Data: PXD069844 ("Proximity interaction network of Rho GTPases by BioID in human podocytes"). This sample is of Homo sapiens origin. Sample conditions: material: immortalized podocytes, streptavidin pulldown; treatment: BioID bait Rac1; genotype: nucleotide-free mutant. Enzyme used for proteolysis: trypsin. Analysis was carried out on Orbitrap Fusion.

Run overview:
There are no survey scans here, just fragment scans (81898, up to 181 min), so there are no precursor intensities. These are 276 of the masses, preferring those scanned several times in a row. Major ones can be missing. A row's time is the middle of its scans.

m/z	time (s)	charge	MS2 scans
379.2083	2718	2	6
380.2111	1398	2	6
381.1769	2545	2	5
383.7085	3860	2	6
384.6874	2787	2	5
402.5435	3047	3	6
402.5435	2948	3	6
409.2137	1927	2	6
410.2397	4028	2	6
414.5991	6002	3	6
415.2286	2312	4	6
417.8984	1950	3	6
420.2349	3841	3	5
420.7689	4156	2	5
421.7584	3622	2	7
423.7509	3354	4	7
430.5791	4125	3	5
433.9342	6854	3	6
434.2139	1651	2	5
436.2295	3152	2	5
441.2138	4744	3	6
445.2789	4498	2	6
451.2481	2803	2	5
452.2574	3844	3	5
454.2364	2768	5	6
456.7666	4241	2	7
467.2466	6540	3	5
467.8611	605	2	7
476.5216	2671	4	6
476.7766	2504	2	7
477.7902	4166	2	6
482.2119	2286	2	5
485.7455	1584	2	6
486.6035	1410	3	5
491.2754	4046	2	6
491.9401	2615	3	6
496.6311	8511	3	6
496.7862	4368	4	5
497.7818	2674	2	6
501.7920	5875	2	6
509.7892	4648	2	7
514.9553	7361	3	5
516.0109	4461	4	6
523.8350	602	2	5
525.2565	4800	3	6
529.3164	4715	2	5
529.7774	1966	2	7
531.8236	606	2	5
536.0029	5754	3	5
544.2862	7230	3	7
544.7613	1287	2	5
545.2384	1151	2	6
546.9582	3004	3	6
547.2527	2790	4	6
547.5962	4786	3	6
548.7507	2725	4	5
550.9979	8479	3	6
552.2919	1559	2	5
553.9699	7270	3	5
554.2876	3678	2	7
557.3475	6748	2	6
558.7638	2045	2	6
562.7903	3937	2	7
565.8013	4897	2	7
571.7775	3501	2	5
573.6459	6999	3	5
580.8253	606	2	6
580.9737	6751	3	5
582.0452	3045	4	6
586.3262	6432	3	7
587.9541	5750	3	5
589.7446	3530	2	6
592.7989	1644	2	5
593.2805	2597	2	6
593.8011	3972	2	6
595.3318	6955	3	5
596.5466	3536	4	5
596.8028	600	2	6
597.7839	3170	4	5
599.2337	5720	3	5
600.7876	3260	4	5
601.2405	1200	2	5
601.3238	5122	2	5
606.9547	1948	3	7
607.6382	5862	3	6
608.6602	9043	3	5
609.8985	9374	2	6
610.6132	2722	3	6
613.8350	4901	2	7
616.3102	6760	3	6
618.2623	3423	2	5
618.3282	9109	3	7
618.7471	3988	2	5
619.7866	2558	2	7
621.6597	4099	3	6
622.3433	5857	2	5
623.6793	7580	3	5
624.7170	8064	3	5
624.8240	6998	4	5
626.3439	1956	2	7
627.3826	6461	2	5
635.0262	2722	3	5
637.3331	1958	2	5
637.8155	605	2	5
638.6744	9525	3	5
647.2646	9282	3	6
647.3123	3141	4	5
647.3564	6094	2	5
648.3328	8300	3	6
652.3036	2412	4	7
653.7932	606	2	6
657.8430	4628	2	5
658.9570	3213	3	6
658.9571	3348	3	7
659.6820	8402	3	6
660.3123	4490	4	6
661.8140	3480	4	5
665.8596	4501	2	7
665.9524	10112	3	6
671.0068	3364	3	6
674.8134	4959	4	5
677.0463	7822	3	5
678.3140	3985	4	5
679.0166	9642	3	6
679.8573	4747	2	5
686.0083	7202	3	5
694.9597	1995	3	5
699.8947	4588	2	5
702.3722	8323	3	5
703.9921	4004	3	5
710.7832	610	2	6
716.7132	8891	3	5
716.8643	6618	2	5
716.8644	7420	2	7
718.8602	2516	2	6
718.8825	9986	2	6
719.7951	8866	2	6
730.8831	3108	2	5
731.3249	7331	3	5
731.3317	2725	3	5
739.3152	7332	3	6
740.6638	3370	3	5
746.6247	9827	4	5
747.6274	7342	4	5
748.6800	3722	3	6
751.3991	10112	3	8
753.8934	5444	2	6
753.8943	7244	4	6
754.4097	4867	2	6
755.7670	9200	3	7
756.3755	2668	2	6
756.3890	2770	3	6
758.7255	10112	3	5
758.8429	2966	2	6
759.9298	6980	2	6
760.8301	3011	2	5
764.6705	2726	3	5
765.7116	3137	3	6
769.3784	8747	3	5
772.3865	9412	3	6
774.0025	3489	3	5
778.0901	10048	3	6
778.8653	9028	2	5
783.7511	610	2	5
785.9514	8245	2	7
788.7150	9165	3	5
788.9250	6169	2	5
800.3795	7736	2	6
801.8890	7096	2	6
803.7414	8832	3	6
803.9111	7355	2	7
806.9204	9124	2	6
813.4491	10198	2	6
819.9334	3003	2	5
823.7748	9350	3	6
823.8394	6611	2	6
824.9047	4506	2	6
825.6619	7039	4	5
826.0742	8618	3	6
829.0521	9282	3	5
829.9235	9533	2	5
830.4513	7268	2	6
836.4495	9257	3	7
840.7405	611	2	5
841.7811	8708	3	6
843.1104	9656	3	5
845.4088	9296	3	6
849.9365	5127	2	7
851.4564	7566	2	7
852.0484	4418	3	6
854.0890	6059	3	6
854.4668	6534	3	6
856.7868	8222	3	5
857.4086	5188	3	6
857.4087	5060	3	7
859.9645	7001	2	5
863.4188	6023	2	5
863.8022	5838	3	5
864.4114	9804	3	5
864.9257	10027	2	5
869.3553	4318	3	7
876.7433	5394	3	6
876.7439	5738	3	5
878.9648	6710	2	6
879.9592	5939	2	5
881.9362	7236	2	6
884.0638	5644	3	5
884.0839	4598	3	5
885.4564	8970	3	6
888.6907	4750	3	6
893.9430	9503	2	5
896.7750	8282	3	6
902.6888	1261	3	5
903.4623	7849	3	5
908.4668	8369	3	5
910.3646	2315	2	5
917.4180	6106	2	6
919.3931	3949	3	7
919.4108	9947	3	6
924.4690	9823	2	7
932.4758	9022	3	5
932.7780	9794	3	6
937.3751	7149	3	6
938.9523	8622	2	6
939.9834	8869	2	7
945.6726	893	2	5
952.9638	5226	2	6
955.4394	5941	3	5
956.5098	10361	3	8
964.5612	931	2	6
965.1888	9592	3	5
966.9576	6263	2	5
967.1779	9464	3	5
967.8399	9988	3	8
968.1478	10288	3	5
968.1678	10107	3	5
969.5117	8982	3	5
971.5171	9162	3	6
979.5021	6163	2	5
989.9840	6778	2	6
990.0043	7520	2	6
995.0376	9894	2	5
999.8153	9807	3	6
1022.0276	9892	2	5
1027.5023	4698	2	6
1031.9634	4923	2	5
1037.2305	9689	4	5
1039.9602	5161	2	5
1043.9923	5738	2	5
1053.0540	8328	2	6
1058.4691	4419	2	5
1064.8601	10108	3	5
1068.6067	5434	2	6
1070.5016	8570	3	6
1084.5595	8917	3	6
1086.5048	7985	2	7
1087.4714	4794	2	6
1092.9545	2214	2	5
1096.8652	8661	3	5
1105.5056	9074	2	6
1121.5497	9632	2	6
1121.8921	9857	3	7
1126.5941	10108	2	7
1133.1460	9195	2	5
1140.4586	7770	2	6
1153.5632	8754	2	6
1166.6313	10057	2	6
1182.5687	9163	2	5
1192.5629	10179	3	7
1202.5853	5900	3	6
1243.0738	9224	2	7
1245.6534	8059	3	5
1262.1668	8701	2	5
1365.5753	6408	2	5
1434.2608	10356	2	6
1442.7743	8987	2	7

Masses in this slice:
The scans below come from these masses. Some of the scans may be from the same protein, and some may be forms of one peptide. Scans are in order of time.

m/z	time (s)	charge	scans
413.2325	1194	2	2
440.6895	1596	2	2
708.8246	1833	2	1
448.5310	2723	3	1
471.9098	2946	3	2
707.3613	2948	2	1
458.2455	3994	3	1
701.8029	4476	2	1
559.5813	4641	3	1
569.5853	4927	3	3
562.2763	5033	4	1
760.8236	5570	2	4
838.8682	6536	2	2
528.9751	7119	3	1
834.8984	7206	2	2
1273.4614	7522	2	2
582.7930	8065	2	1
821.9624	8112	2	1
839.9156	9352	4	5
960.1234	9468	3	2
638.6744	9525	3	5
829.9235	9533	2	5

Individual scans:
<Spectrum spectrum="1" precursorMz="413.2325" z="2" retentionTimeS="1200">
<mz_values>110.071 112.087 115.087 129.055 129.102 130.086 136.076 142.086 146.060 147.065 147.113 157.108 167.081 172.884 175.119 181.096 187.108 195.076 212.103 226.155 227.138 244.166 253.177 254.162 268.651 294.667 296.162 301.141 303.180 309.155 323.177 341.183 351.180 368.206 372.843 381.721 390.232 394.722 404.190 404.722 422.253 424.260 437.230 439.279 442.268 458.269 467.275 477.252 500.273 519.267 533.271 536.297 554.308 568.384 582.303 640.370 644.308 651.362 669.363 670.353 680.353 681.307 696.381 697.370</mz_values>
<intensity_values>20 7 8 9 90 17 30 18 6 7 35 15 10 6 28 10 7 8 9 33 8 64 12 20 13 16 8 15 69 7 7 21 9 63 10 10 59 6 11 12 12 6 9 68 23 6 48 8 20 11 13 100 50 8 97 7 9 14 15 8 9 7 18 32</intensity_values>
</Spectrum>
Peak identities:
| m/z | ion |
|---|---|
| 582.303 | b5 |
| 129.102 | y1-H2O |
| 439.279 | a4 |
| 244.166 | y2 |
| 368.206 | b3 |
| 554.308 | a5 |
| 467.275 | b4 |
| 147.113 | y1 |
| 226.155 | y2-H2O |
| 341.183 | y3-H2O |
| 254.162 | b2 |
| 130.086 | y1-NH3 |
| 669.363 | y6 |
| 404.722 | precursor-NH3^2 |
| 351.180 | b3-NH3 |
| 227.138 | y2-NH3 |
| 112.087 | immonium R-NH3 |
| 458.269 | y4 |
Top hit: RPNVS[Formyl]PK (0.90)
Protein: Cell growth-regulating nucleolar protein (LYAR, Q9NX58)

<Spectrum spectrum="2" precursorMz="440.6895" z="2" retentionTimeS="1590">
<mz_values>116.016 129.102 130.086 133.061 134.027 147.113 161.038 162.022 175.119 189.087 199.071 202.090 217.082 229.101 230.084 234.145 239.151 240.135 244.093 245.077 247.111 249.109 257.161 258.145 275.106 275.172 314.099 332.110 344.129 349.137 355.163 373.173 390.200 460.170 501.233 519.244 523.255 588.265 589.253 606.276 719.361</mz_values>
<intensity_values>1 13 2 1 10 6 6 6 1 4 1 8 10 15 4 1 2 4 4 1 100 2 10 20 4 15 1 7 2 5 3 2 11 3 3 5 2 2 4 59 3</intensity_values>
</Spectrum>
Peak identities:
| m/z | ion |
|---|---|
| 247.111 | a2 |
| 606.276 | y5 |
| 258.145 | y2-NH3 |
| 275.172 | y2 |
| 129.102 | y1-H2O |
| 390.200 | y3 |
| 217.082 | internal-SE |
| 134.027 | a1 |
| 257.161 | y2-H2O |
| 332.110 | internal-SED |
| 147.113 | y1 |
| 519.244 | y4 |
| 589.253 | y5-NH3 |
| 275.106 | b2 |
| 189.087 | internal-SE-CO |
| 244.093 | internal-DQ |
| 460.170 | internal-SEDQ |
| 719.361 | y6 |
| 501.233 | y4-H2O |
| 588.265 | y5-H2O |
| 130.086 | y1-NH3 |
| 373.173 | y3-NH3 |
| 344.129 | b3-H2O |
| 314.099 | internal-SED-H2O |
| 199.071 | internal-SE-H2O |
| 245.077 | internal-ED |
Top hit: C[Carboxymethyl]ISEDQK (0.99)
Protein: Cell growth-regulating nucleolar protein (LYAR, Q9NX58)

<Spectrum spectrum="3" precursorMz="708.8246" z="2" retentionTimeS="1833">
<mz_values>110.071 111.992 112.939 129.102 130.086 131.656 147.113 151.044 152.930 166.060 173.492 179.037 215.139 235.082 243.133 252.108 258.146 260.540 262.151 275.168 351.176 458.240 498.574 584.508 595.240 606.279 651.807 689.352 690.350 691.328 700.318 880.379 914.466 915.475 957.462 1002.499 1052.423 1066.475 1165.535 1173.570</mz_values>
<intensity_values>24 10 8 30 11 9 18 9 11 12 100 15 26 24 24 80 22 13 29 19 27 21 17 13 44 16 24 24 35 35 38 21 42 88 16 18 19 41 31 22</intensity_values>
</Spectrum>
Against scan 2, this peptide measures about 536.27 Da heavier. Shared peaks include that scan's y1, y2 and y5.
Peak identities:
| m/z | ion |
|---|---|
| 252.108 | b2 |
| 1066.475 | y8 |
| 700.318 | precursor-NH3^2 |
| 1165.535 | y9 |
| 129.102 | y1-H2O |
| 351.176 | b3 |
| 651.807 | y10^2 |
| 110.071 | immonium H |
| 235.082 | b2-NH3 |
| 258.146 | y2-NH3 |
| 880.379 | y7 |
| 275.168 | y2 |
| 147.113 | y1 |
| 606.279 | y5 |
| 130.086 | y1-NH3 |
Top hit: NHVK[Carboxymethyl]C[Carboxymethyl]ISEDQK (0.75)
Protein: Cell growth-regulating nucleolar protein (LYAR, Q9NX58), if the peptide is right

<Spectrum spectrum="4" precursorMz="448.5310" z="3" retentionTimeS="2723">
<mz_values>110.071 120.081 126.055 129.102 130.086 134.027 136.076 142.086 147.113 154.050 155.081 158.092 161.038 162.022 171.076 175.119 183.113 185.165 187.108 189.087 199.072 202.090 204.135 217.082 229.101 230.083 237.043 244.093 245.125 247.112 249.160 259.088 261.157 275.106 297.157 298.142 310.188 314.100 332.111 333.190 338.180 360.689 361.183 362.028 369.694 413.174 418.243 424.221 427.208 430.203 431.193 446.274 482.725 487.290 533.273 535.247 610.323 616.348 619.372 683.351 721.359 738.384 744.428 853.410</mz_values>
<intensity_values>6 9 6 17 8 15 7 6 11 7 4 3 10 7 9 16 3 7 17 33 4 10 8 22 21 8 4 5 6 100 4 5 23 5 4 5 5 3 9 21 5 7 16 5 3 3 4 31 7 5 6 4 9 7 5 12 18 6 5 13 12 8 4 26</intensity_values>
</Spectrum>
Relative to scan 2, this peptide measures about 463.21 Da heavier. Recurring here: scan 2's b2 and y1. Moved by the same mass: scan 2's y2 to 738.384 (y6 here), y3 to 853.410 (y7 here).
Peak identities:
| m/z | ion |
|---|---|
| 247.112 | a2 |
| 189.087 | internal-SE-CO |
| 424.221 | y4 |
| 853.410 | y7 |
| 261.157 | y3 |
| 217.082 | internal-SE |
| 610.323 | y5 |
| 129.102 | y1-H2O |
| 187.108 | y2-NH3 |
| 361.183 | y6-NH3^2 |
| 134.027 | a1 |
| 535.247 | y9^2 |
| 721.359 | y6-NH3 |
| 147.113 | y1 |
| 332.111 | internal-SED |
| 482.725 | y8-H2O^2 |
| 204.135 | y2 |
| 738.384 | y6 |
| 130.086 | y1-NH3 |
| 427.208 | y7^2 |
| 136.076 | immonium Y |
| 244.093 | internal-DQ |
| 275.106 | b2 |
| 199.072 | internal-SE-H2O |
| 369.694 | y6^2 |
| 314.100 | internal-SED-H2O |
Top hit: C[Carboxymethyl]ISEDQK[Carboxymethyl]YGGK (0.75)
Protein: Cell growth-regulating nucleolar protein (LYAR, Q9NX58), if the peptide is right

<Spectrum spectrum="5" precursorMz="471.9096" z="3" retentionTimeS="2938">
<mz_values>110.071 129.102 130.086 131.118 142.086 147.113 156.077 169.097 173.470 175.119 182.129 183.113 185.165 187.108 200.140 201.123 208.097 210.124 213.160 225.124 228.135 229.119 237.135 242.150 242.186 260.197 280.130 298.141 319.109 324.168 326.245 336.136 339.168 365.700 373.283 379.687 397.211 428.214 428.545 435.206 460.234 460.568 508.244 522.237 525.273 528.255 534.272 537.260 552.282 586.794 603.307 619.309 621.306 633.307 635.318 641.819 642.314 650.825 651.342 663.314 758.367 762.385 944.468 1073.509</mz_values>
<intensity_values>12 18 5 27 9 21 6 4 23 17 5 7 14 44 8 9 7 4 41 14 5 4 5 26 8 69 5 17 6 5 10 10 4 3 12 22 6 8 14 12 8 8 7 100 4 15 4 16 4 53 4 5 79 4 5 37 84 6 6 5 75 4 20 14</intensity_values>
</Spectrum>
Peak identities:
| m/z | ion |
|---|---|
| 522.237 | y4 |
| 642.314 | y10-NH3^2 |
| 621.306 | y5 |
| 758.367 | y6 |
| 586.794 | y9^2 |
| 187.108 | internal-VS |
| 641.819 | y10-H2O^2 |
| 242.150 | b2 |
| 379.687 | y6^2 |
| 944.468 | y7 |
| 175.119 | y1 |
| 537.260 | y8^2 |
| 528.255 | y8-H2O^2 |
| 1073.509 | y8 |
| 225.124 | b2-NH3 |
| 110.071 | immonium H |
| 435.206 | y3 |
| 336.136 | y2 |
| 201.123 | internal-VE-CO |
| 200.140 | internal-QV-CO |
| 319.109 | y2-NH3 |
| 650.825 | y10^2 |
| 324.168 | internal-K[Carboxymethyl]H |
| 228.135 | internal-QV |
| 237.135 | internal-HV |
| 229.119 | internal-VE |
| 552.282 | internal-VEK[Carboxymethyl]H |
| 169.097 | internal-VS-H2O |
Top hit: IQVEK[Carboxymethyl]HVSVC[Carboxymethyl]R (0.75)
Protein: Cell growth-regulating nucleolar protein (LYAR, Q9NX58), if the peptide is right

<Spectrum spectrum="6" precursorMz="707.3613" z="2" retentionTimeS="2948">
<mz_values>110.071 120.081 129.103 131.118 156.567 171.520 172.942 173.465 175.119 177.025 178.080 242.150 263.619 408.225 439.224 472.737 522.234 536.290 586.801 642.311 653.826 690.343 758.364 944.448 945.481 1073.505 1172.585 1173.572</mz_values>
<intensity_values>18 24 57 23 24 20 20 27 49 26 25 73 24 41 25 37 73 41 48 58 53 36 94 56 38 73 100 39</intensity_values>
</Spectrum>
Peak identities:
| m/z | ion |
|---|---|
| 1172.585 | y9 |
| 758.364 | y6 |
| 242.150 | b2 |
| 522.234 | y4 |
| 1073.505 | y8 |
| 642.311 | y10-NH3^2 |
| 175.119 | y1 |
| 472.737 | y7^2 |
| 110.071 | immonium H |
Top hit: IQVEK[Carboxymethyl]HVSVC[Carboxymethyl]R (0.75)
Protein: Cell growth-regulating nucleolar protein (LYAR, Q9NX58), if the peptide is right

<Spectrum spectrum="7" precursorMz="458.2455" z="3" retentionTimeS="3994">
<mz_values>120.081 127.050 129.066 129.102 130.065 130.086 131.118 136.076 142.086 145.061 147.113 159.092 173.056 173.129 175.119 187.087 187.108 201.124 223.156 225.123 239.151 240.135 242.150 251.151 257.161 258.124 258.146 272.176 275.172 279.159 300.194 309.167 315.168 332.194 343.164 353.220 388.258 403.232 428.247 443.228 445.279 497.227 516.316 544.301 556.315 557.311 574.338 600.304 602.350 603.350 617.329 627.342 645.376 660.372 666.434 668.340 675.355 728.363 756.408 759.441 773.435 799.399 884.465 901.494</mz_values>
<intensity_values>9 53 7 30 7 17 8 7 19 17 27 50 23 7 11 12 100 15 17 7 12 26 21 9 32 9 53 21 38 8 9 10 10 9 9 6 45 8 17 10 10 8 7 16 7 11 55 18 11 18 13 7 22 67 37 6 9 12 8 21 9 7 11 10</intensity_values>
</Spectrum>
Peak identities:
| m/z | ion |
|---|---|
| 574.338 | y4 |
| 258.146 | a3 |
| 159.092 | immonium W |
| 388.258 | y3 |
| 275.172 | y2 |
| 257.161 | y2-H2O |
| 129.102 | y1-H2O |
| 147.113 | y1 |
| 173.056 | b2 |
| 645.376 | y5 |
| 600.304 | b5 |
| 145.061 | a2 |
| 130.086 | y1-NH3 |
| 544.301 | y8^2 |
| 728.363 | b6 |
| 884.465 | y7-NH3 |
| 557.311 | y4-NH3 |
| 443.228 | internal-K[Carboxymethyl]QQ |
| 901.494 | y7 |
| 773.435 | y6 |
| 756.408 | y6-NH3 |
| 279.159 | y4-NH3^2 |
| 556.315 | internal-IK[Carboxymethyl]QQ |
| 799.399 | b7 |
Top hit: GDIK[Carboxymethyl]QQAWIQK (0.75)
Protein: Cell growth-regulating nucleolar protein (LYAR, Q9NX58), if the peptide is right

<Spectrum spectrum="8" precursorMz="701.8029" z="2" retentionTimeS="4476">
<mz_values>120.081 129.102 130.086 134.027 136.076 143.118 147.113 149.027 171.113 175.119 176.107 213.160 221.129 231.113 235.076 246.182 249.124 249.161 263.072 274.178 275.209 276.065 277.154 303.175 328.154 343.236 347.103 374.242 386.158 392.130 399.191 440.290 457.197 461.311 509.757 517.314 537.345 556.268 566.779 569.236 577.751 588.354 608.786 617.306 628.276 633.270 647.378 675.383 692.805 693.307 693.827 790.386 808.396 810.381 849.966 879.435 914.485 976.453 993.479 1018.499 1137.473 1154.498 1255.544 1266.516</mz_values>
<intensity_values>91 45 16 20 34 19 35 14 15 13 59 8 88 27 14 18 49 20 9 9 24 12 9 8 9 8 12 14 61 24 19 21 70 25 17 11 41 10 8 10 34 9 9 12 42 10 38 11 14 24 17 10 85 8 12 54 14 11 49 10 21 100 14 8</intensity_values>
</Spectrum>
Peak identities:
| m/z | ion |
|---|---|
| 1154.498 | y10 |
| 120.081 | immonium F |
| 221.129 | a2 |
| 808.396 | y7 |
| 879.435 | y8 |
| 249.124 | b2 |
| 993.479 | y9 |
| 129.102 | y1-H2O |
| 628.276 | y11^2 |
| 647.378 | y6 |
| 147.113 | y1 |
| 577.751 | y10^2 |
| 231.113 | b2-H2O |
| 461.311 | y4 |
| 392.130 | b3-H2O |
| 275.209 | y2 |
| 1137.473 | y10-NH3 |
| 130.086 | y1-NH3 |
| 1255.544 | y11 |
| 692.805 | precursor-H2O^2 |
| 235.076 | internal-TC[Carboxymethyl]-CO |
| 347.103 | internal-C[Carboxymethyl]NA |
| 276.065 | internal-C[Carboxymethyl]N |
| 976.453 | y9-NH3 |
| 790.386 | y7-H2O |
| 569.236 | y10-NH3^2 |
| 263.072 | internal-TC[Carboxymethyl] |
Top hit: FTC[Carboxymethyl]NAC[Carboxymethyl]GESVKK (0.99)
Protein: Cell growth-regulating nucleolar protein (LYAR, Q9NX58)

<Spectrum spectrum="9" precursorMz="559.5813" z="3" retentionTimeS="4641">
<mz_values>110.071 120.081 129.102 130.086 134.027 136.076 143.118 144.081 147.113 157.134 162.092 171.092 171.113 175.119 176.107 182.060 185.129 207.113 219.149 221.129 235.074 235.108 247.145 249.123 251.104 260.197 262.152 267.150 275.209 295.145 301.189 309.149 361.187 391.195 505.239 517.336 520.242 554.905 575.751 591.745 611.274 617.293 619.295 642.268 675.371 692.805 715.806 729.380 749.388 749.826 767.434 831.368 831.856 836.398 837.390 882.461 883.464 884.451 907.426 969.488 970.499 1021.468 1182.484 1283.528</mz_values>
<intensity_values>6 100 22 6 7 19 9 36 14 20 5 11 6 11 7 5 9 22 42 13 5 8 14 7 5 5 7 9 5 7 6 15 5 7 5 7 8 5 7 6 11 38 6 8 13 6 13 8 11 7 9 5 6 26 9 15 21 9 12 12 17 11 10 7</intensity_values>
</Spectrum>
Peak identities:
| m/z | ion |
|---|---|
| 120.081 | immonium F |
| 219.149 | a2 |
| 129.102 | y1-H2O |
| 147.113 | y1 |
| 247.145 | b2 |
| 715.806 | y12^2 |
| 675.371 | y6 |
| 907.426 | y8 |
| 1021.468 | y9 |
| 1182.484 | y10 |
| 642.268 | y11^2 |
| 1283.528 | y11 |
| 591.745 | y10^2 |
| 130.086 | y1-NH3 |
| 275.209 | y2 |
Top hit: VFFTC[Carboxymethyl]NAC[Carboxymethyl]GES[Formyl]VKK (0.85)
Protein: Cell growth-regulating nucleolar protein (LYAR, Q9NX58)

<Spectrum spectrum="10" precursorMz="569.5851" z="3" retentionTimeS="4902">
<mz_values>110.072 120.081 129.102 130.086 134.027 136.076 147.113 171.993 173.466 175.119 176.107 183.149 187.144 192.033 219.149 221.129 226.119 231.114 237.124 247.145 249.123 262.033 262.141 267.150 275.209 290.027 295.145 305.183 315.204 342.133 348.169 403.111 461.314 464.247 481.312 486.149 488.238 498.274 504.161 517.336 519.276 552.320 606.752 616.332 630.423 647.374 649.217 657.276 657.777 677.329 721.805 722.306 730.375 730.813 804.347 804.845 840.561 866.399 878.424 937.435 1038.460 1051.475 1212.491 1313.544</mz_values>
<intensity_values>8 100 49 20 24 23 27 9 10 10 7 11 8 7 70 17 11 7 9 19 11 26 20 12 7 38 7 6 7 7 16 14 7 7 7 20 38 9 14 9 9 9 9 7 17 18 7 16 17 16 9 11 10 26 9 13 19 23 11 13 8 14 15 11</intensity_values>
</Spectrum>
Peak identities: -
Top hit: no peptide assigned

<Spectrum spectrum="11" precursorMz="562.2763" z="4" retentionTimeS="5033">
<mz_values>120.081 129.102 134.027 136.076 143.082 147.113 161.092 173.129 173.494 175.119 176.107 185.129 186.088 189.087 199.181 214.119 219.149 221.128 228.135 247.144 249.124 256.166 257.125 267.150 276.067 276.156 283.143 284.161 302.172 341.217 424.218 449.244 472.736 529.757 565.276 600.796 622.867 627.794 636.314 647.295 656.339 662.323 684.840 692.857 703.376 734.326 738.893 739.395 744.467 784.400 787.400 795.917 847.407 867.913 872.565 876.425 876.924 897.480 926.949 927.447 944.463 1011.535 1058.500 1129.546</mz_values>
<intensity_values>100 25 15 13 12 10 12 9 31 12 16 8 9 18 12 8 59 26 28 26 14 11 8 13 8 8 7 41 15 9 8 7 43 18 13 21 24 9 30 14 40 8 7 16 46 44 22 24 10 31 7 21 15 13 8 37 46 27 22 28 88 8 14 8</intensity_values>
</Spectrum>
Relative to scan 9, this peptide measures about 569.35 Da heavier. The peaks in common include that scan's b2 and y1. Shifted by that mass, divided by the ion's charge: that scan's y10^2 to 876.425 (y15^2 here), y11^2 to 926.949 (y16^2 here).
Peak identities:
| m/z | ion |
|---|---|
| 120.081 | immonium F |
| 219.149 | a2 |
| 703.376 | y12^2 |
| 876.924 | y15^2 M+1 |
| 876.425 | y15^2 |
| 927.447 | b16-H2O^2 |
| 247.144 | b2 |
| 129.102 | y1-H2O |
| 739.395 | y13^2 M+1 |
| 622.867 | y11^2 |
| 738.893 | y13^2 |
| 926.949 | y16^2 |
| 795.917 | y14^2 |
| 867.913 | y15-NH3^2 |
| 147.113 | y1 |
| 744.467 | y6 |
| 276.156 | y2 |
| 872.565 | y7 |
| 787.400 | y14-NH3^2 |
Top hit: VFFTC[Carboxymethyl]NAC[Carboxymethyl]GESVKKIQVEK (0.99)
Protein: Cell growth-regulating nucleolar protein (LYAR, Q9NX58)
Probable co-eluting peptide: TSILAAANPISGHYDR (3+, m/z 562.62): y1 175.119, b2 189.087, b3 302.172, y5 647.295, y6 734.326, y7 847.407, y8 944.463, y10 1129.546

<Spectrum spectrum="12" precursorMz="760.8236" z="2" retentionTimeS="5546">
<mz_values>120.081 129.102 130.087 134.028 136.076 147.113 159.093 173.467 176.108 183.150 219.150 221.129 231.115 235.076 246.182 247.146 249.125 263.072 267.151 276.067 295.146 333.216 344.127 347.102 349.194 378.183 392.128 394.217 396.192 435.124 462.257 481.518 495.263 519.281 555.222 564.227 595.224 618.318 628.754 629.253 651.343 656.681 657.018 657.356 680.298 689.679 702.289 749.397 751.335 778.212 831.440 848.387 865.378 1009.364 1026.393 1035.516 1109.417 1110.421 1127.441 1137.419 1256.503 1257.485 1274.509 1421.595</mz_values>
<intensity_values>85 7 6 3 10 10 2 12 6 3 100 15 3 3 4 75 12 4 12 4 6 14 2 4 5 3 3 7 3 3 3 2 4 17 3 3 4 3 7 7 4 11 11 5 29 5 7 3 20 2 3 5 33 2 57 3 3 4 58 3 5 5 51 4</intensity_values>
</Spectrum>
Against scan 11, the neutral mass is about 725.44 Da lighter. Shared peaks include scan 11's b2 and y1. Shifted by that mass, divided by the ion's charge: scan 11's y16^2 to 564.227 (y10^2 here).
Peak identities:
| m/z | ion |
|---|---|
| 219.150 | a2 |
| 120.081 | immonium F |
| 247.146 | b2 |
| 1127.441 | y10 |
| 1026.393 | y9 |
| 1274.509 | y11 |
| 865.378 | y8 |
| 680.298 | y6 |
| 751.335 | y7 |
| 519.281 | y5 |
| 221.129 | internal-FT-CO |
| 333.216 | y3 |
| 249.125 | internal-FT |
| 267.151 | internal-FF-CO |
| 147.113 | y1 |
| 629.253 | y11-H2O^2 M+1 |
| 129.102 | y1-H2O |
| 628.754 | y11-H2O^2 |
| 702.289 | y12-H2O^2 |
| 394.217 | b3 |
| 130.087 | y1-NH3 |
| 295.146 | internal-FF |
| 1256.503 | y11-H2O |
| 1257.485 | y11-NH3 |
| 1110.421 | y10-NH3 |
| 263.072 | internal-TC[Carboxymethyl] |
| 246.182 | y2 |
| 276.067 | internal-C[Carboxymethyl]N |
| 347.102 | internal-C[Carboxymethyl]NA |
| 495.263 | b4 |
| 235.076 | internal-TC[Carboxymethyl]-CO |
| 462.257 | y4 |
| 378.183 | internal-FFT-H2O |
| 564.227 | y10^2 |
| 555.222 | y10-H2O^2 |
| 435.124 | internal-C[Carboxymethyl]GES |
| 396.192 | internal-FFT |
| 231.115 | internal-FT-H2O |
| 1009.364 | y9-NH3 |
Top hit: VFFTC[Carboxymethyl]NAC[Carboxymethyl]GESVK (0.99)
Protein: Cell growth-regulating nucleolar protein (LYAR, Q9NX58)

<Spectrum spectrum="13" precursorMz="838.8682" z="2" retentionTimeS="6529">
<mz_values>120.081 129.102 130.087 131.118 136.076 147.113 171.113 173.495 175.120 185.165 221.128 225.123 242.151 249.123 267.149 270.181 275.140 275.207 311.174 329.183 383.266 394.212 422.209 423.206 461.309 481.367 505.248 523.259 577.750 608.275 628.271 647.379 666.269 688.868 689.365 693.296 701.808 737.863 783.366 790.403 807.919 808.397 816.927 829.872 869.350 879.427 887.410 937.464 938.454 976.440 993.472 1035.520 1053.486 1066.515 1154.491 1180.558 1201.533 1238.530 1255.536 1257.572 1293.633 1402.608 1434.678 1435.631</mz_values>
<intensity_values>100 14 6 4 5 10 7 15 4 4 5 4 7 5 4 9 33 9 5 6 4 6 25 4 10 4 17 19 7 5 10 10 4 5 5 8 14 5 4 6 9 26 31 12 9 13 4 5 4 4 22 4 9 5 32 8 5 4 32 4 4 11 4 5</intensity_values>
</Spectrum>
Relative to scan 8, this peptide measures about 274.13 Da heavier. Shared peaks include that scan's y6, y7, y8, y9, y10, y10^2, y11 and y11^2. Moved by the same mass: scan 8's b2 to 523.259 (b4 here).
Peak identities:
| m/z | ion |
|---|---|
| 120.081 | immonium F |
| 275.140 | b2 |
| 1154.491 | y10 |
| 1255.536 | y11 |
| 808.397 | y7 |
| 422.209 | b3 |
| 993.472 | y9 |
| 523.259 | b4 |
| 505.248 | b4-H2O |
| 701.808 | y12^2 |
| 129.102 | y1-H2O |
| 879.427 | y8 |
| 829.872 | precursor-H2O^2 |
| 1402.608 | y12 |
| 147.113 | y1 |
| 461.309 | y4 |
| 647.379 | y6 |
| 628.271 | y11^2 |
| 275.207 | y2 |
| 869.350 | b7 |
| 693.296 | y12-NH3^2 |
| 577.750 | y10^2 |
| 130.087 | y1-NH3 |
| 394.212 | a3 |
| 221.128 | internal-FT-CO |
| 249.123 | internal-FT |
| 666.269 | b5-H2O |
| 976.440 | y9-NH3 |
| 1238.530 | y11-NH3 |
Top hit: [Formyl]-VFFTC[Carboxymethyl]NAC[Carboxymethyl]GESVKK (0.85)
Protein: Cell growth-regulating nucleolar protein (LYAR, Q9NX58)

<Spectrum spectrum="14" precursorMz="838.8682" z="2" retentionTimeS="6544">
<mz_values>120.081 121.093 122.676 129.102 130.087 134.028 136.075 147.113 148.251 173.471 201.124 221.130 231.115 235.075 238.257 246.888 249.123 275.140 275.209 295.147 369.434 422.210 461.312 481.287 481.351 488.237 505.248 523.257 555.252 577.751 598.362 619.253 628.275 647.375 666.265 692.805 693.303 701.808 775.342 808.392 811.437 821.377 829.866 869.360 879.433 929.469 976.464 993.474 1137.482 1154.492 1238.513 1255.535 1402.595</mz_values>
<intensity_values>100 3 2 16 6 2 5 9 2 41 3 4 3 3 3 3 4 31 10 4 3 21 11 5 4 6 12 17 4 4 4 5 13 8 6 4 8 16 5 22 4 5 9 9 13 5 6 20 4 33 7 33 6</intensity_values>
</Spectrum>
Same precursor as scan 13 and at about the same time. Recurring here: scan 13's y8, y9, y10, y10^2, y11, y11^2, y12 and y12^2.
Peak identities:
| m/z | ion |
|---|---|
| 120.081 | immonium F |
| 1154.492 | y10 |
| 1255.535 | y11 |
| 275.140 | b2 |
| 808.392 | y7 |
| 422.210 | b3 |
| 993.474 | y9 |
| 523.257 | b4 |
| 701.808 | y12^2 |
| 129.102 | y1-H2O |
| 879.433 | y8 |
| 628.275 | y11^2 |
| 505.248 | b4-H2O |
| 461.312 | y4 |
| 275.209 | y2 |
| 869.360 | b7 |
| 829.866 | precursor-H2O^2 |
| 147.113 | y1 |
| 693.303 | y12-NH3^2 |
| 647.375 | y6 |
| 1238.513 | y11-NH3 |
| 666.265 | b5-H2O |
| 130.087 | y1-NH3 |
| 1402.595 | y12 |
| 488.237 | y9-H2O^2 |
| 775.342 | y13^2 |
| 249.123 | internal-FT |
| 221.130 | internal-FT-CO |
| 577.751 | y10^2 |
| 295.147 | internal-FF |
| 692.805 | y12-H2O^2 |
| 231.115 | internal-FT-H2O |
Top hit: [Formyl]-VFFTC[Carboxymethyl]NAC[Carboxymethyl]GESVKK (0.90)
Protein: Cell growth-regulating nucleolar protein (LYAR, Q9NX58)

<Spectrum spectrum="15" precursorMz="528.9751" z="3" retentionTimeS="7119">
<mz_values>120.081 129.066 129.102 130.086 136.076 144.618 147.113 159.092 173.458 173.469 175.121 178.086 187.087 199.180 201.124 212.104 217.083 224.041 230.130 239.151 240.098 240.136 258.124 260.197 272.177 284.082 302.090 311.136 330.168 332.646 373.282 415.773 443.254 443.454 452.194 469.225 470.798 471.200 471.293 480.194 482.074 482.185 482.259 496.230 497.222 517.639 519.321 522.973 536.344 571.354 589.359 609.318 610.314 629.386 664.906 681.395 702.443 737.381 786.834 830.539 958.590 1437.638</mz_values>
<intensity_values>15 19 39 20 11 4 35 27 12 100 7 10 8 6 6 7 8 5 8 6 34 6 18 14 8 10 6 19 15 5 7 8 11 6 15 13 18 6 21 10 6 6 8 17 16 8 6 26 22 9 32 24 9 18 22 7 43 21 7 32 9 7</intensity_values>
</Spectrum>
Peak identities:
| m/z | ion |
|---|---|
| 702.443 | y6 |
| 129.102 | y1-H2O |
| 147.113 | y1 |
| 240.098 | b2-NH3 |
| 589.359 | y5 |
| 830.539 | y7 |
| 159.092 | immonium W |
| 522.973 | precursor-H2O^3 |
| 609.318 | b5-H2O |
| 664.906 | y11^2 |
| 536.344 | y9^2 |
| 737.381 | b6-H2O |
| 471.293 | y8-NH3^2 |
| 130.086 | y1-NH3 |
| 311.136 | b3-NH3 |
| 629.386 | y10^2 |
| 258.124 | internal-AW |
| 470.798 | y8-H2O^2 |
| 496.230 | b4-H2O |
| 497.222 | b4-NH3 |
| 330.168 | internal-ISE |
| 260.197 | y2 |
| 443.254 | internal-ISEL |
| 571.354 | y5-H2O |
| 958.590 | y8 |
| 217.083 | internal-SE |
| 415.773 | y7^2 |
| 230.130 | internal-AW-CO |
| 373.282 | y3 |
| 201.124 | internal-IS |
Top hit: QQAWIQKISELIK (0.99)
Protein: Cell growth-regulating nucleolar protein (LYAR, Q9NX58)

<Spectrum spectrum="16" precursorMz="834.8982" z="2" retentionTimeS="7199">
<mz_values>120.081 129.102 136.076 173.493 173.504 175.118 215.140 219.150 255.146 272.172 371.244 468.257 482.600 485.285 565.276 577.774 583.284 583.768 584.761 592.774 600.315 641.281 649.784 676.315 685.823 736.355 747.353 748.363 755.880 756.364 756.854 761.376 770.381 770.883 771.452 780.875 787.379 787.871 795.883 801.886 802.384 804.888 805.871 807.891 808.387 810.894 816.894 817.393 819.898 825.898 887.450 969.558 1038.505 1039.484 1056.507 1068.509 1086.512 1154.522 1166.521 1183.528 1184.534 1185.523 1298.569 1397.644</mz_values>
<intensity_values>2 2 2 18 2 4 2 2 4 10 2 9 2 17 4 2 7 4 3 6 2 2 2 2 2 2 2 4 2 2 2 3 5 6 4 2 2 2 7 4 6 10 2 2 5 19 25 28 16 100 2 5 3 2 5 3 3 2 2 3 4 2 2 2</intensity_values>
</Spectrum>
Peak identities:
| m/z | ion |
|---|---|
| 825.898 | precursor-H2O^2 |
| 485.285 | y4 |
| 272.172 | y2 |
| 468.257 | y4-NH3 |
| 592.774 | y10^2 |
| 770.883 | y13^2 M+1 |
| 770.381 | y13^2 |
| 583.768 | y10-H2O^2 |
| 1184.534 | b10 |
| 175.118 | y1 |
| 255.146 | y2-NH3 |
| 761.376 | y13-H2O^2 |
| 1166.521 | b10-H2O |
| 371.244 | y3 |
| 120.081 | immonium F |
| 1298.569 | b11 |
| 215.140 | a2 |
| 1397.644 | b12 |
Top hit: ELLEQISAFDNVPR with a calcium ion in place of two protons (+37.947 Da) (unlocalised) (0.30)
Protein: Cell growth-regulating nucleolar protein (LYAR, Q9NX58), if the peptide is right

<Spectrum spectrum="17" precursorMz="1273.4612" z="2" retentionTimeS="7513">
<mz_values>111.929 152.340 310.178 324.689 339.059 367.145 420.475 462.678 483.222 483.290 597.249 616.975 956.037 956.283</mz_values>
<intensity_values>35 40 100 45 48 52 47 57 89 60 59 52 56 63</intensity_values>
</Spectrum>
Peak identities:
| m/z | ion |
|---|---|
| 310.178 | y2 |
| 597.249 | y5 |
Top hit: NC[Carboxymethyl]EC[Carboxymethyl]LSC[Carboxymethyl]IDC[Carboxymethyl]GKDFWGDDYK (0.60)
Protein: Cell growth-regulating nucleolar protein (LYAR, Q9NX58), if the peptide is right

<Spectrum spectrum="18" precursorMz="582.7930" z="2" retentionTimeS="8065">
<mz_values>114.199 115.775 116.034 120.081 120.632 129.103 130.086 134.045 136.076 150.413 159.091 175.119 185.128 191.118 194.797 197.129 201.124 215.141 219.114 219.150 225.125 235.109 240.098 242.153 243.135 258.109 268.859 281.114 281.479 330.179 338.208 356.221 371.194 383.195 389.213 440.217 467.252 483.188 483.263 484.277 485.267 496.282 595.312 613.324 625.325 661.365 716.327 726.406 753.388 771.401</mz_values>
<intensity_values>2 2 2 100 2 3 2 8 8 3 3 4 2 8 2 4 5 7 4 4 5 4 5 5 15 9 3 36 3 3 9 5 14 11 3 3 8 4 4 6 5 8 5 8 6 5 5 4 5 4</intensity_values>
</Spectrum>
Peak identities:
| m/z | ion |
|---|---|
| 120.081 | immonium F |
| 281.114 | y2 |
| 243.135 | b2 |
| 371.194 | internal-LEQ |
| 338.208 | b3-H2O |
| 258.109 | internal-EQ |
| 191.118 | internal-AF-CO |
| 134.045 | y1 |
| 467.252 | b4-H2O |
| 613.324 | b5 |
| 215.141 | a2 |
| 484.277 | internal-LLEQ |
| 595.312 | b5-H2O |
| 485.267 | b4 |
| 240.098 | internal-EQ-H2O |
| 356.221 | b3 |
| 201.124 | internal-IS |
| 242.153 | internal-QI |
| 225.125 | b2-H2O |
| 726.406 | b6 |
| 219.114 | internal-AF |
| 116.034 | y1-H2O |
Top hit: ELLEQISAFD (0.99)
Protein: Cell growth-regulating nucleolar protein (LYAR, Q9NX58)

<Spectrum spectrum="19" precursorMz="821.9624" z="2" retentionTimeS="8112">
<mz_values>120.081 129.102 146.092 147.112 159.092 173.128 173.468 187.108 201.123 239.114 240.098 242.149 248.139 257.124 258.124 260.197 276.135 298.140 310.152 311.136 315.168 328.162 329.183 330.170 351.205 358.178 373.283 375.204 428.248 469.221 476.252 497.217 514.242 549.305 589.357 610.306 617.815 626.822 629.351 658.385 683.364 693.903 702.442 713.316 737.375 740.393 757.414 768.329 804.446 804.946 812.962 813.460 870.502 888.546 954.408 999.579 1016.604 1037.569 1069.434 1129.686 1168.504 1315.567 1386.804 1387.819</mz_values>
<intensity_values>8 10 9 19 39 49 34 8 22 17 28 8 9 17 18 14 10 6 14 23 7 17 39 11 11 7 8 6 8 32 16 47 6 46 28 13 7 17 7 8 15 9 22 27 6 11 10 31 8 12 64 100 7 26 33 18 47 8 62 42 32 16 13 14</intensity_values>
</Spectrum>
Compared with scan 15, the neutral mass is about 58.01 Da heavier. Shared peaks include scan 15's y1, y2, y3, y5 and y6. Moved by the same mass, divided by the ion's charge: that scan's y7 to 888.546, y8 to 1016.604, y10^2 to 658.385, y11^2 to 693.903.
Peak identities:
| m/z | ion |
|---|---|
| 813.460 | precursor-NH3^2 |
| 812.962 | precursor-H2O^2 |
| 173.128 | internal-IS-CO |
| 1016.604 | y8 |
| 497.217 | b4-NH3 |
| 1129.686 | y9 |
| 159.092 | immonium W |
| 589.357 | y5 |
| 240.098 | b2-NH3 |
| 888.546 | y7 |
| 311.136 | b3-NH3 |
| 201.123 | internal-IS |
| 702.442 | y6 |
| 147.112 | y1 |
| 999.579 | y8-NH3 |
| 258.124 | internal-AW |
| 239.114 | b2-H2O |
| 626.822 | b10-H2O^2 |
| 257.124 | b2 |
| 328.162 | b3 |
| 683.364 | b11-H2O^2 |
| 260.197 | y2 |
| 310.152 | b3-H2O |
| 1386.804 | y11 |
| 610.306 | b5-NH3 |
| 740.393 | b12-NH3^2 |
| 129.102 | y1-H2O |
| 693.903 | y11^2 |
| 242.149 | internal-IQ |
| 373.283 | y3 |
| 658.385 | y10^2 |
| 315.168 | internal-QK[Carboxymethyl] |
| 514.242 | b4 |
| 737.375 | b6-H2O |
Top hit: QQAWIQK[Carboxymethyl]ISELIK (0.75)
Protein: Cell growth-regulating nucleolar protein (LYAR, Q9NX58), if the peptide is right

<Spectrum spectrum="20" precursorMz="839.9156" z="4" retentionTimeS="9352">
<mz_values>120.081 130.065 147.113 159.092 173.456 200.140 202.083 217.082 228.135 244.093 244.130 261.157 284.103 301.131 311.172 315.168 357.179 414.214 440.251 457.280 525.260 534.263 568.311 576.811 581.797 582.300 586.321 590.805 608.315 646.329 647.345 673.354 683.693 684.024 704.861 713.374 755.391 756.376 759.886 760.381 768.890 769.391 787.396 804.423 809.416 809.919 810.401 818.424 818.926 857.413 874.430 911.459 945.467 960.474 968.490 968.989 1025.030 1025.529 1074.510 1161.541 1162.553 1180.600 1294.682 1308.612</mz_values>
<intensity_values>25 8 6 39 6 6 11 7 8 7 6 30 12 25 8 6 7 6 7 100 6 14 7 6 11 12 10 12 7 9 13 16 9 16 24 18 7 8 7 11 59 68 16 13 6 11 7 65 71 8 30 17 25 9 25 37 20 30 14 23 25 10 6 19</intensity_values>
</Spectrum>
Peak identities:
| m/z | ion |
|---|---|
| 457.280 | y4 |
| 818.926 | b14^2 M+1 |
| 769.391 | y7-H2O |
| 818.424 | b14^2 |
| 768.890 | b13^2 |
| 159.092 | immonium W |
| 968.989 | b16^2 M+1 |
| 1025.529 | b17^2 M+1 |
| 874.430 | y8 |
| 261.157 | y2 |
| 945.467 | y9 |
| 968.490 | b16^2 |
| 120.081 | immonium F |
| 1162.553 | y11 M+1 |
| 301.131 | internal-WN |
| 704.861 | b12^2 |
| 1161.541 | y11 |
| 1025.030 | b17^2 |
| 1308.612 | y12 |
| 911.459 | b15^2 |
| 684.024 | b17^3 M+1 |
| 787.396 | y7 |
| 673.354 | y6 |
| 534.263 | b9^2 |
| 1074.510 | y10 |
| 647.345 | b11^2 |
| 590.805 | b10^2 |
| 582.300 | b10-H2O^2 M+1 |
| 581.797 | b10-H2O^2 |
| 809.919 | b14-NH3^2 |
| 760.381 | b13-NH3^2 |
| 202.083 | b2 |
| 586.321 | y5 |
| 1180.600 | b10 |
| 683.693 | b17^3 |
| 311.172 | internal-PVN |
| 228.135 | internal-QV |
| 217.082 | internal-ES |
| 568.311 | y5-H2O |
| 440.251 | y4-NH3 |
| 244.093 | internal-NE |
| 357.179 | internal-LDQ |
| 759.886 | b13-H2O^2 |
| 147.113 | y1 |
| 200.140 | internal-QV-CO |
| 809.416 | b14-H2O^2 |
| 315.168 | b3 |
| 244.130 | y2-NH3 |
| 414.214 | internal-QVW |
| 525.260 | b9-H2O^2 |
Top hit: NSLK[Carboxymethyl]VHNESILDQVWNIFSEASNSEPVNK (0.65)
Protein: Cell growth-regulating nucleolar protein (LYAR, Q9NX58), if the peptide is right

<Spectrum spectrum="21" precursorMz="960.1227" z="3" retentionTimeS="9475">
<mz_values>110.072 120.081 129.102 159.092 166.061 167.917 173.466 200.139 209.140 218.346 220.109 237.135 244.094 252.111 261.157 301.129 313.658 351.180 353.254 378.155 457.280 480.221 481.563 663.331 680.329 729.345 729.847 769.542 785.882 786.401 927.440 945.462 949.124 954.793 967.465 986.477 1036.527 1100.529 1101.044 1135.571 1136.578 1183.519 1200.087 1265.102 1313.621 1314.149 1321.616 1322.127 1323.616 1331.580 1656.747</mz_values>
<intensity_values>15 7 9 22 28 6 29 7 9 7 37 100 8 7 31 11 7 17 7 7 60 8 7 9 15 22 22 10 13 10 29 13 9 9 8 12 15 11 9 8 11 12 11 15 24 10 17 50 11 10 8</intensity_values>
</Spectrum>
Peak identities:
| m/z | ion |
|---|---|
| 237.135 | b2 |
| 457.280 | y4 |
| 1322.127 | y23^2 M+1 |
| 261.157 | y2 |
| 927.440 | y9-H2O |
| 729.847 | b12^2 M+1 |
| 159.092 | immonium W |
| 729.345 | b12^2 |
| 1321.616 | y23^2 |
| 351.180 | b3 |
| 680.329 | b6 |
| 110.072 | immonium H |
| 945.462 | y9 |
| 785.882 | b13^2 |
| 1200.087 | y21^2 |
| 301.129 | internal-WN |
| 209.140 | a2 |
| 129.102 | y1-H2O |
| 244.094 | internal-NE |
| 967.465 | b16^2 |
| 480.221 | b4 |
| 252.111 | internal-HN |
| 120.081 | immonium F |
Top hit: VHNESILDQVWNIFSEASNSEPVNK with a sodium ion in place of a proton (+21.982 Da); the site is not settled (0.40)
Protein: Cell growth-regulating nucleolar protein (LYAR, Q9NX58), if the peptide is right

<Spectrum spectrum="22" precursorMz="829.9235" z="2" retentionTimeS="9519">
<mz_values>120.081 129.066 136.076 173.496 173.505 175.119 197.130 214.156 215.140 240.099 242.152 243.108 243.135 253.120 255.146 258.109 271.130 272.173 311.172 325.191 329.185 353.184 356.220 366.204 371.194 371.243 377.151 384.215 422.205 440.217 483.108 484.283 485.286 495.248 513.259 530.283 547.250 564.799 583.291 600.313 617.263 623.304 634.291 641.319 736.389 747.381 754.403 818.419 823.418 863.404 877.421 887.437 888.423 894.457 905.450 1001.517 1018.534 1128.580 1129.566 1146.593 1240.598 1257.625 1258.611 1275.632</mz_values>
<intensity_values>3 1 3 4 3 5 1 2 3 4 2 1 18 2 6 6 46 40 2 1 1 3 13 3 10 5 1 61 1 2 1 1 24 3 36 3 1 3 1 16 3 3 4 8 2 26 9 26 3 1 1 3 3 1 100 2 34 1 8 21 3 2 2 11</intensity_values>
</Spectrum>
Peak identities:
| m/z | ion |
|---|---|
| 905.450 | y8 |
| 384.215 | b3 |
| 271.130 | b2 |
| 272.173 | y2 |
| 513.259 | b4 |
| 1018.534 | y9 |
| 818.419 | y7 |
| 747.381 | y6 |
| 485.286 | y4 |
| 1146.593 | y10 |
| 243.135 | a2 |
| 600.313 | y5 |
| 356.220 | a3 |
| 1275.632 | y11 |
| 371.194 | internal-LEQ |
| 754.403 | b6 |
| 641.319 | b5 |
| 1129.566 | y10-NH3 |
| 255.146 | y2-NH3 |
| 258.109 | internal-EQ |
| 175.119 | y1 |
| 371.243 | y3 |
| 240.099 | internal-EQ-H2O |
| 564.799 | y10-H2O^2 |
| 623.304 | b5-H2O |
| 495.248 | b4-H2O |
| 887.437 | y8-H2O |
| 888.423 | y8-NH3 |
| 823.418 | b7-H2O |
| 366.204 | b3-H2O |
| 353.184 | internal-LEQ-H2O |
| 120.081 | immonium F |
| 1258.611 | y11-NH3 |
| 1257.625 | y11-H2O |
| 214.156 | internal-QI-CO |
| 242.152 | internal-QI |
| 1001.517 | y9-NH3 |
| 736.389 | b6-H2O |
| 253.120 | b2-H2O |
| 311.172 | internal-NVP |
| 329.185 | internal-QIS |
| 894.457 | b8-H2O |
| 1128.580 | y10-H2O |
| 583.291 | y5-NH3 |
| 197.130 | internal-VP |
Top hit: [Formyl]-ELLEQISAFDNVPR (0.90)
Protein: Cell growth-regulating nucleolar protein (LYAR, Q9NX58)

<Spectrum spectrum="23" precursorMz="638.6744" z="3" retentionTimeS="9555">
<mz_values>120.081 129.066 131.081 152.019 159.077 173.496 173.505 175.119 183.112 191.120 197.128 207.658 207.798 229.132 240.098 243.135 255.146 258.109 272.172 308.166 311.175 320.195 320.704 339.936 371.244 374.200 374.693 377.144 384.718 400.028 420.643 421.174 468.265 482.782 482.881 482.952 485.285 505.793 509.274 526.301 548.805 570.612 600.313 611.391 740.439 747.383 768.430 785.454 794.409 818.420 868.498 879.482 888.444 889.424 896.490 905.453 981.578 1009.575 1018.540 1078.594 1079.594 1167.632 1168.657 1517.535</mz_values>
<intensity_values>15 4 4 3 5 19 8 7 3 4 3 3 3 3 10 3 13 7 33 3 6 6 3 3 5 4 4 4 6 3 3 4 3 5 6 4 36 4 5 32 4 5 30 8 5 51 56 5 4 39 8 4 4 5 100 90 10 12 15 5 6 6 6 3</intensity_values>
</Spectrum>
Relative to scan 22, this peptide measures about 255.17 Da heavier. The peaks in common include scan 22's y2, y3, y4, y5, y6, y7, y8 and y9. Shifted by that mass: that scan's b2 to 526.301 (b4 here), b4 to 768.430 (b6 here), b5 to 896.490 (b7 here), b6 to 1009.575 (b8 here).
Peak identities:
| m/z | ion |
|---|---|
| 896.490 | b7 |
| 905.453 | y8 |
| 768.430 | b6 |
| 747.383 | y6 |
| 818.420 | y7 |
| 485.285 | y4 |
| 272.172 | y2 |
| 526.301 | b4 |
| 600.313 | y5 |
| 120.081 | immonium F |
| 1018.540 | y9 |
| 255.146 | y2-NH3 |
| 1009.575 | b8 |
| 240.098 | internal-EQ-H2O |
| 981.578 | a8 |
| 868.498 | a7 |
| 175.119 | y1 |
| 258.109 | internal-EQ |
| 320.195 | b5^2 |
| 384.718 | b6^2 |
| 1079.594 | b9-H2O M+1 |
| 311.175 | internal-NVP |
| 1167.632 | b10 |
| 509.274 | b4-NH3 |
| 1078.594 | b9-H2O |
| 740.439 | a6 |
| 159.077 | internal-SA |
| 371.244 | y3 |
| 548.805 | b9^2 |
| 374.200 | y6^2 |
| 131.081 | internal-SA-CO |
| 421.174 | internal-SAFD |
| 243.135 | internal-EL |
| 468.265 | y4-NH3 |
| 197.128 | internal-VP |
Top hit: [Formyl]-VRELLEQISAFDNVPR (0.80)
Protein: Cell growth-regulating nucleolar protein (LYAR, Q9NX58), if the peptide is right

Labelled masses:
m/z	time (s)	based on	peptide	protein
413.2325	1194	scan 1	RPNVS[Formyl]PK	LYAR
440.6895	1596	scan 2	C[Carboxymethyl]ISEDQK	LYAR
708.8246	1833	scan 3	NHVK[Carboxymethyl]C[Carboxymethyl]ISEDQK (uncertain)	LYAR, if the peptide is right
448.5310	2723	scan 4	C[Carboxymethyl]ISEDQK[Carboxymethyl]YGGK (uncertain)	LYAR, if the peptide is right
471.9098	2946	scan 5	IQVEK[Carboxymethyl]HVSVC[Carboxymethyl]R (uncertain)	LYAR, if the peptide is right
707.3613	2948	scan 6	IQVEK[Carboxymethyl]HVSVC[Carboxymethyl]R (uncertain)	LYAR, if the peptide is right
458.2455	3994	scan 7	GDIK[Carboxymethyl]QQAWIQK (uncertain)	LYAR, if the peptide is right
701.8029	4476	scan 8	FTC[Carboxymethyl]NAC[Carboxymethyl]GESVKK	LYAR
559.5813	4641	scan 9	VFFTC[Carboxymethyl]NAC[Carboxymethyl]GES[Formyl]VKK	LYAR
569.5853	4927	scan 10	unknown	-
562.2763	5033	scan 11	VFFTC[Carboxymethyl]NAC[Carboxymethyl]GESVKKIQVEK	LYAR
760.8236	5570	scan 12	VFFTC[Carboxymethyl]NAC[Carboxymethyl]GESVK	LYAR
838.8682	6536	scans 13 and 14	[Formyl]-VFFTC[Carboxymethyl]NAC[Carboxymethyl]GESVKK	LYAR
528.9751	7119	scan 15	QQAWIQKISELIK	LYAR
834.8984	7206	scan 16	ELLEQISAFDNVPR + a calcium ion in place of two protons (+37.947 Da) (site open) (only a guess)	LYAR, if the peptide is right
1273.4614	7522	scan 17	NC[Carboxymethyl]EC[Carboxymethyl]LSC[Carboxymethyl]IDC[Carboxymethyl]GKDFWGDDYK (uncertain)	LYAR, if the peptide is right
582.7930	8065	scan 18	ELLEQISAFD	LYAR
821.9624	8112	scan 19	QQAWIQK[Carboxymethyl]ISELIK (uncertain)	LYAR, if the peptide is right
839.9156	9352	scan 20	NSLK[Carboxymethyl]VHNESILDQVWNIFSEASNSEPVNK (uncertain)	LYAR, if the peptide is right
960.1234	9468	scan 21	VHNESILDQVWNIFSEASNSEPVNK with a sodium ion in place of a proton (+21.982 Da) (unlocalised) (only a guess)	LYAR, if the peptide is right
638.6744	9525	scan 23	[Formyl]-VRELLEQISAFDNVPR (uncertain)	LYAR, if the peptide is right
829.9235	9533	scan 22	[Formyl]-ELLEQISAFDNVPR	LYAR

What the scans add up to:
- Scans 1, 2, 8, 9, 11, 12, 13, 14, 15, 18 and 22: 9 peptides of Cell growth-regulating nucleolar protein (LYAR, Q9NX58). These scans cover residues 2-20, 51-57, 74-93 and 96-109 of its 379 residues. Scans 3, 4, 5, 6, 7, 16, 17, 19, 20, 21 and 23 may belong here too.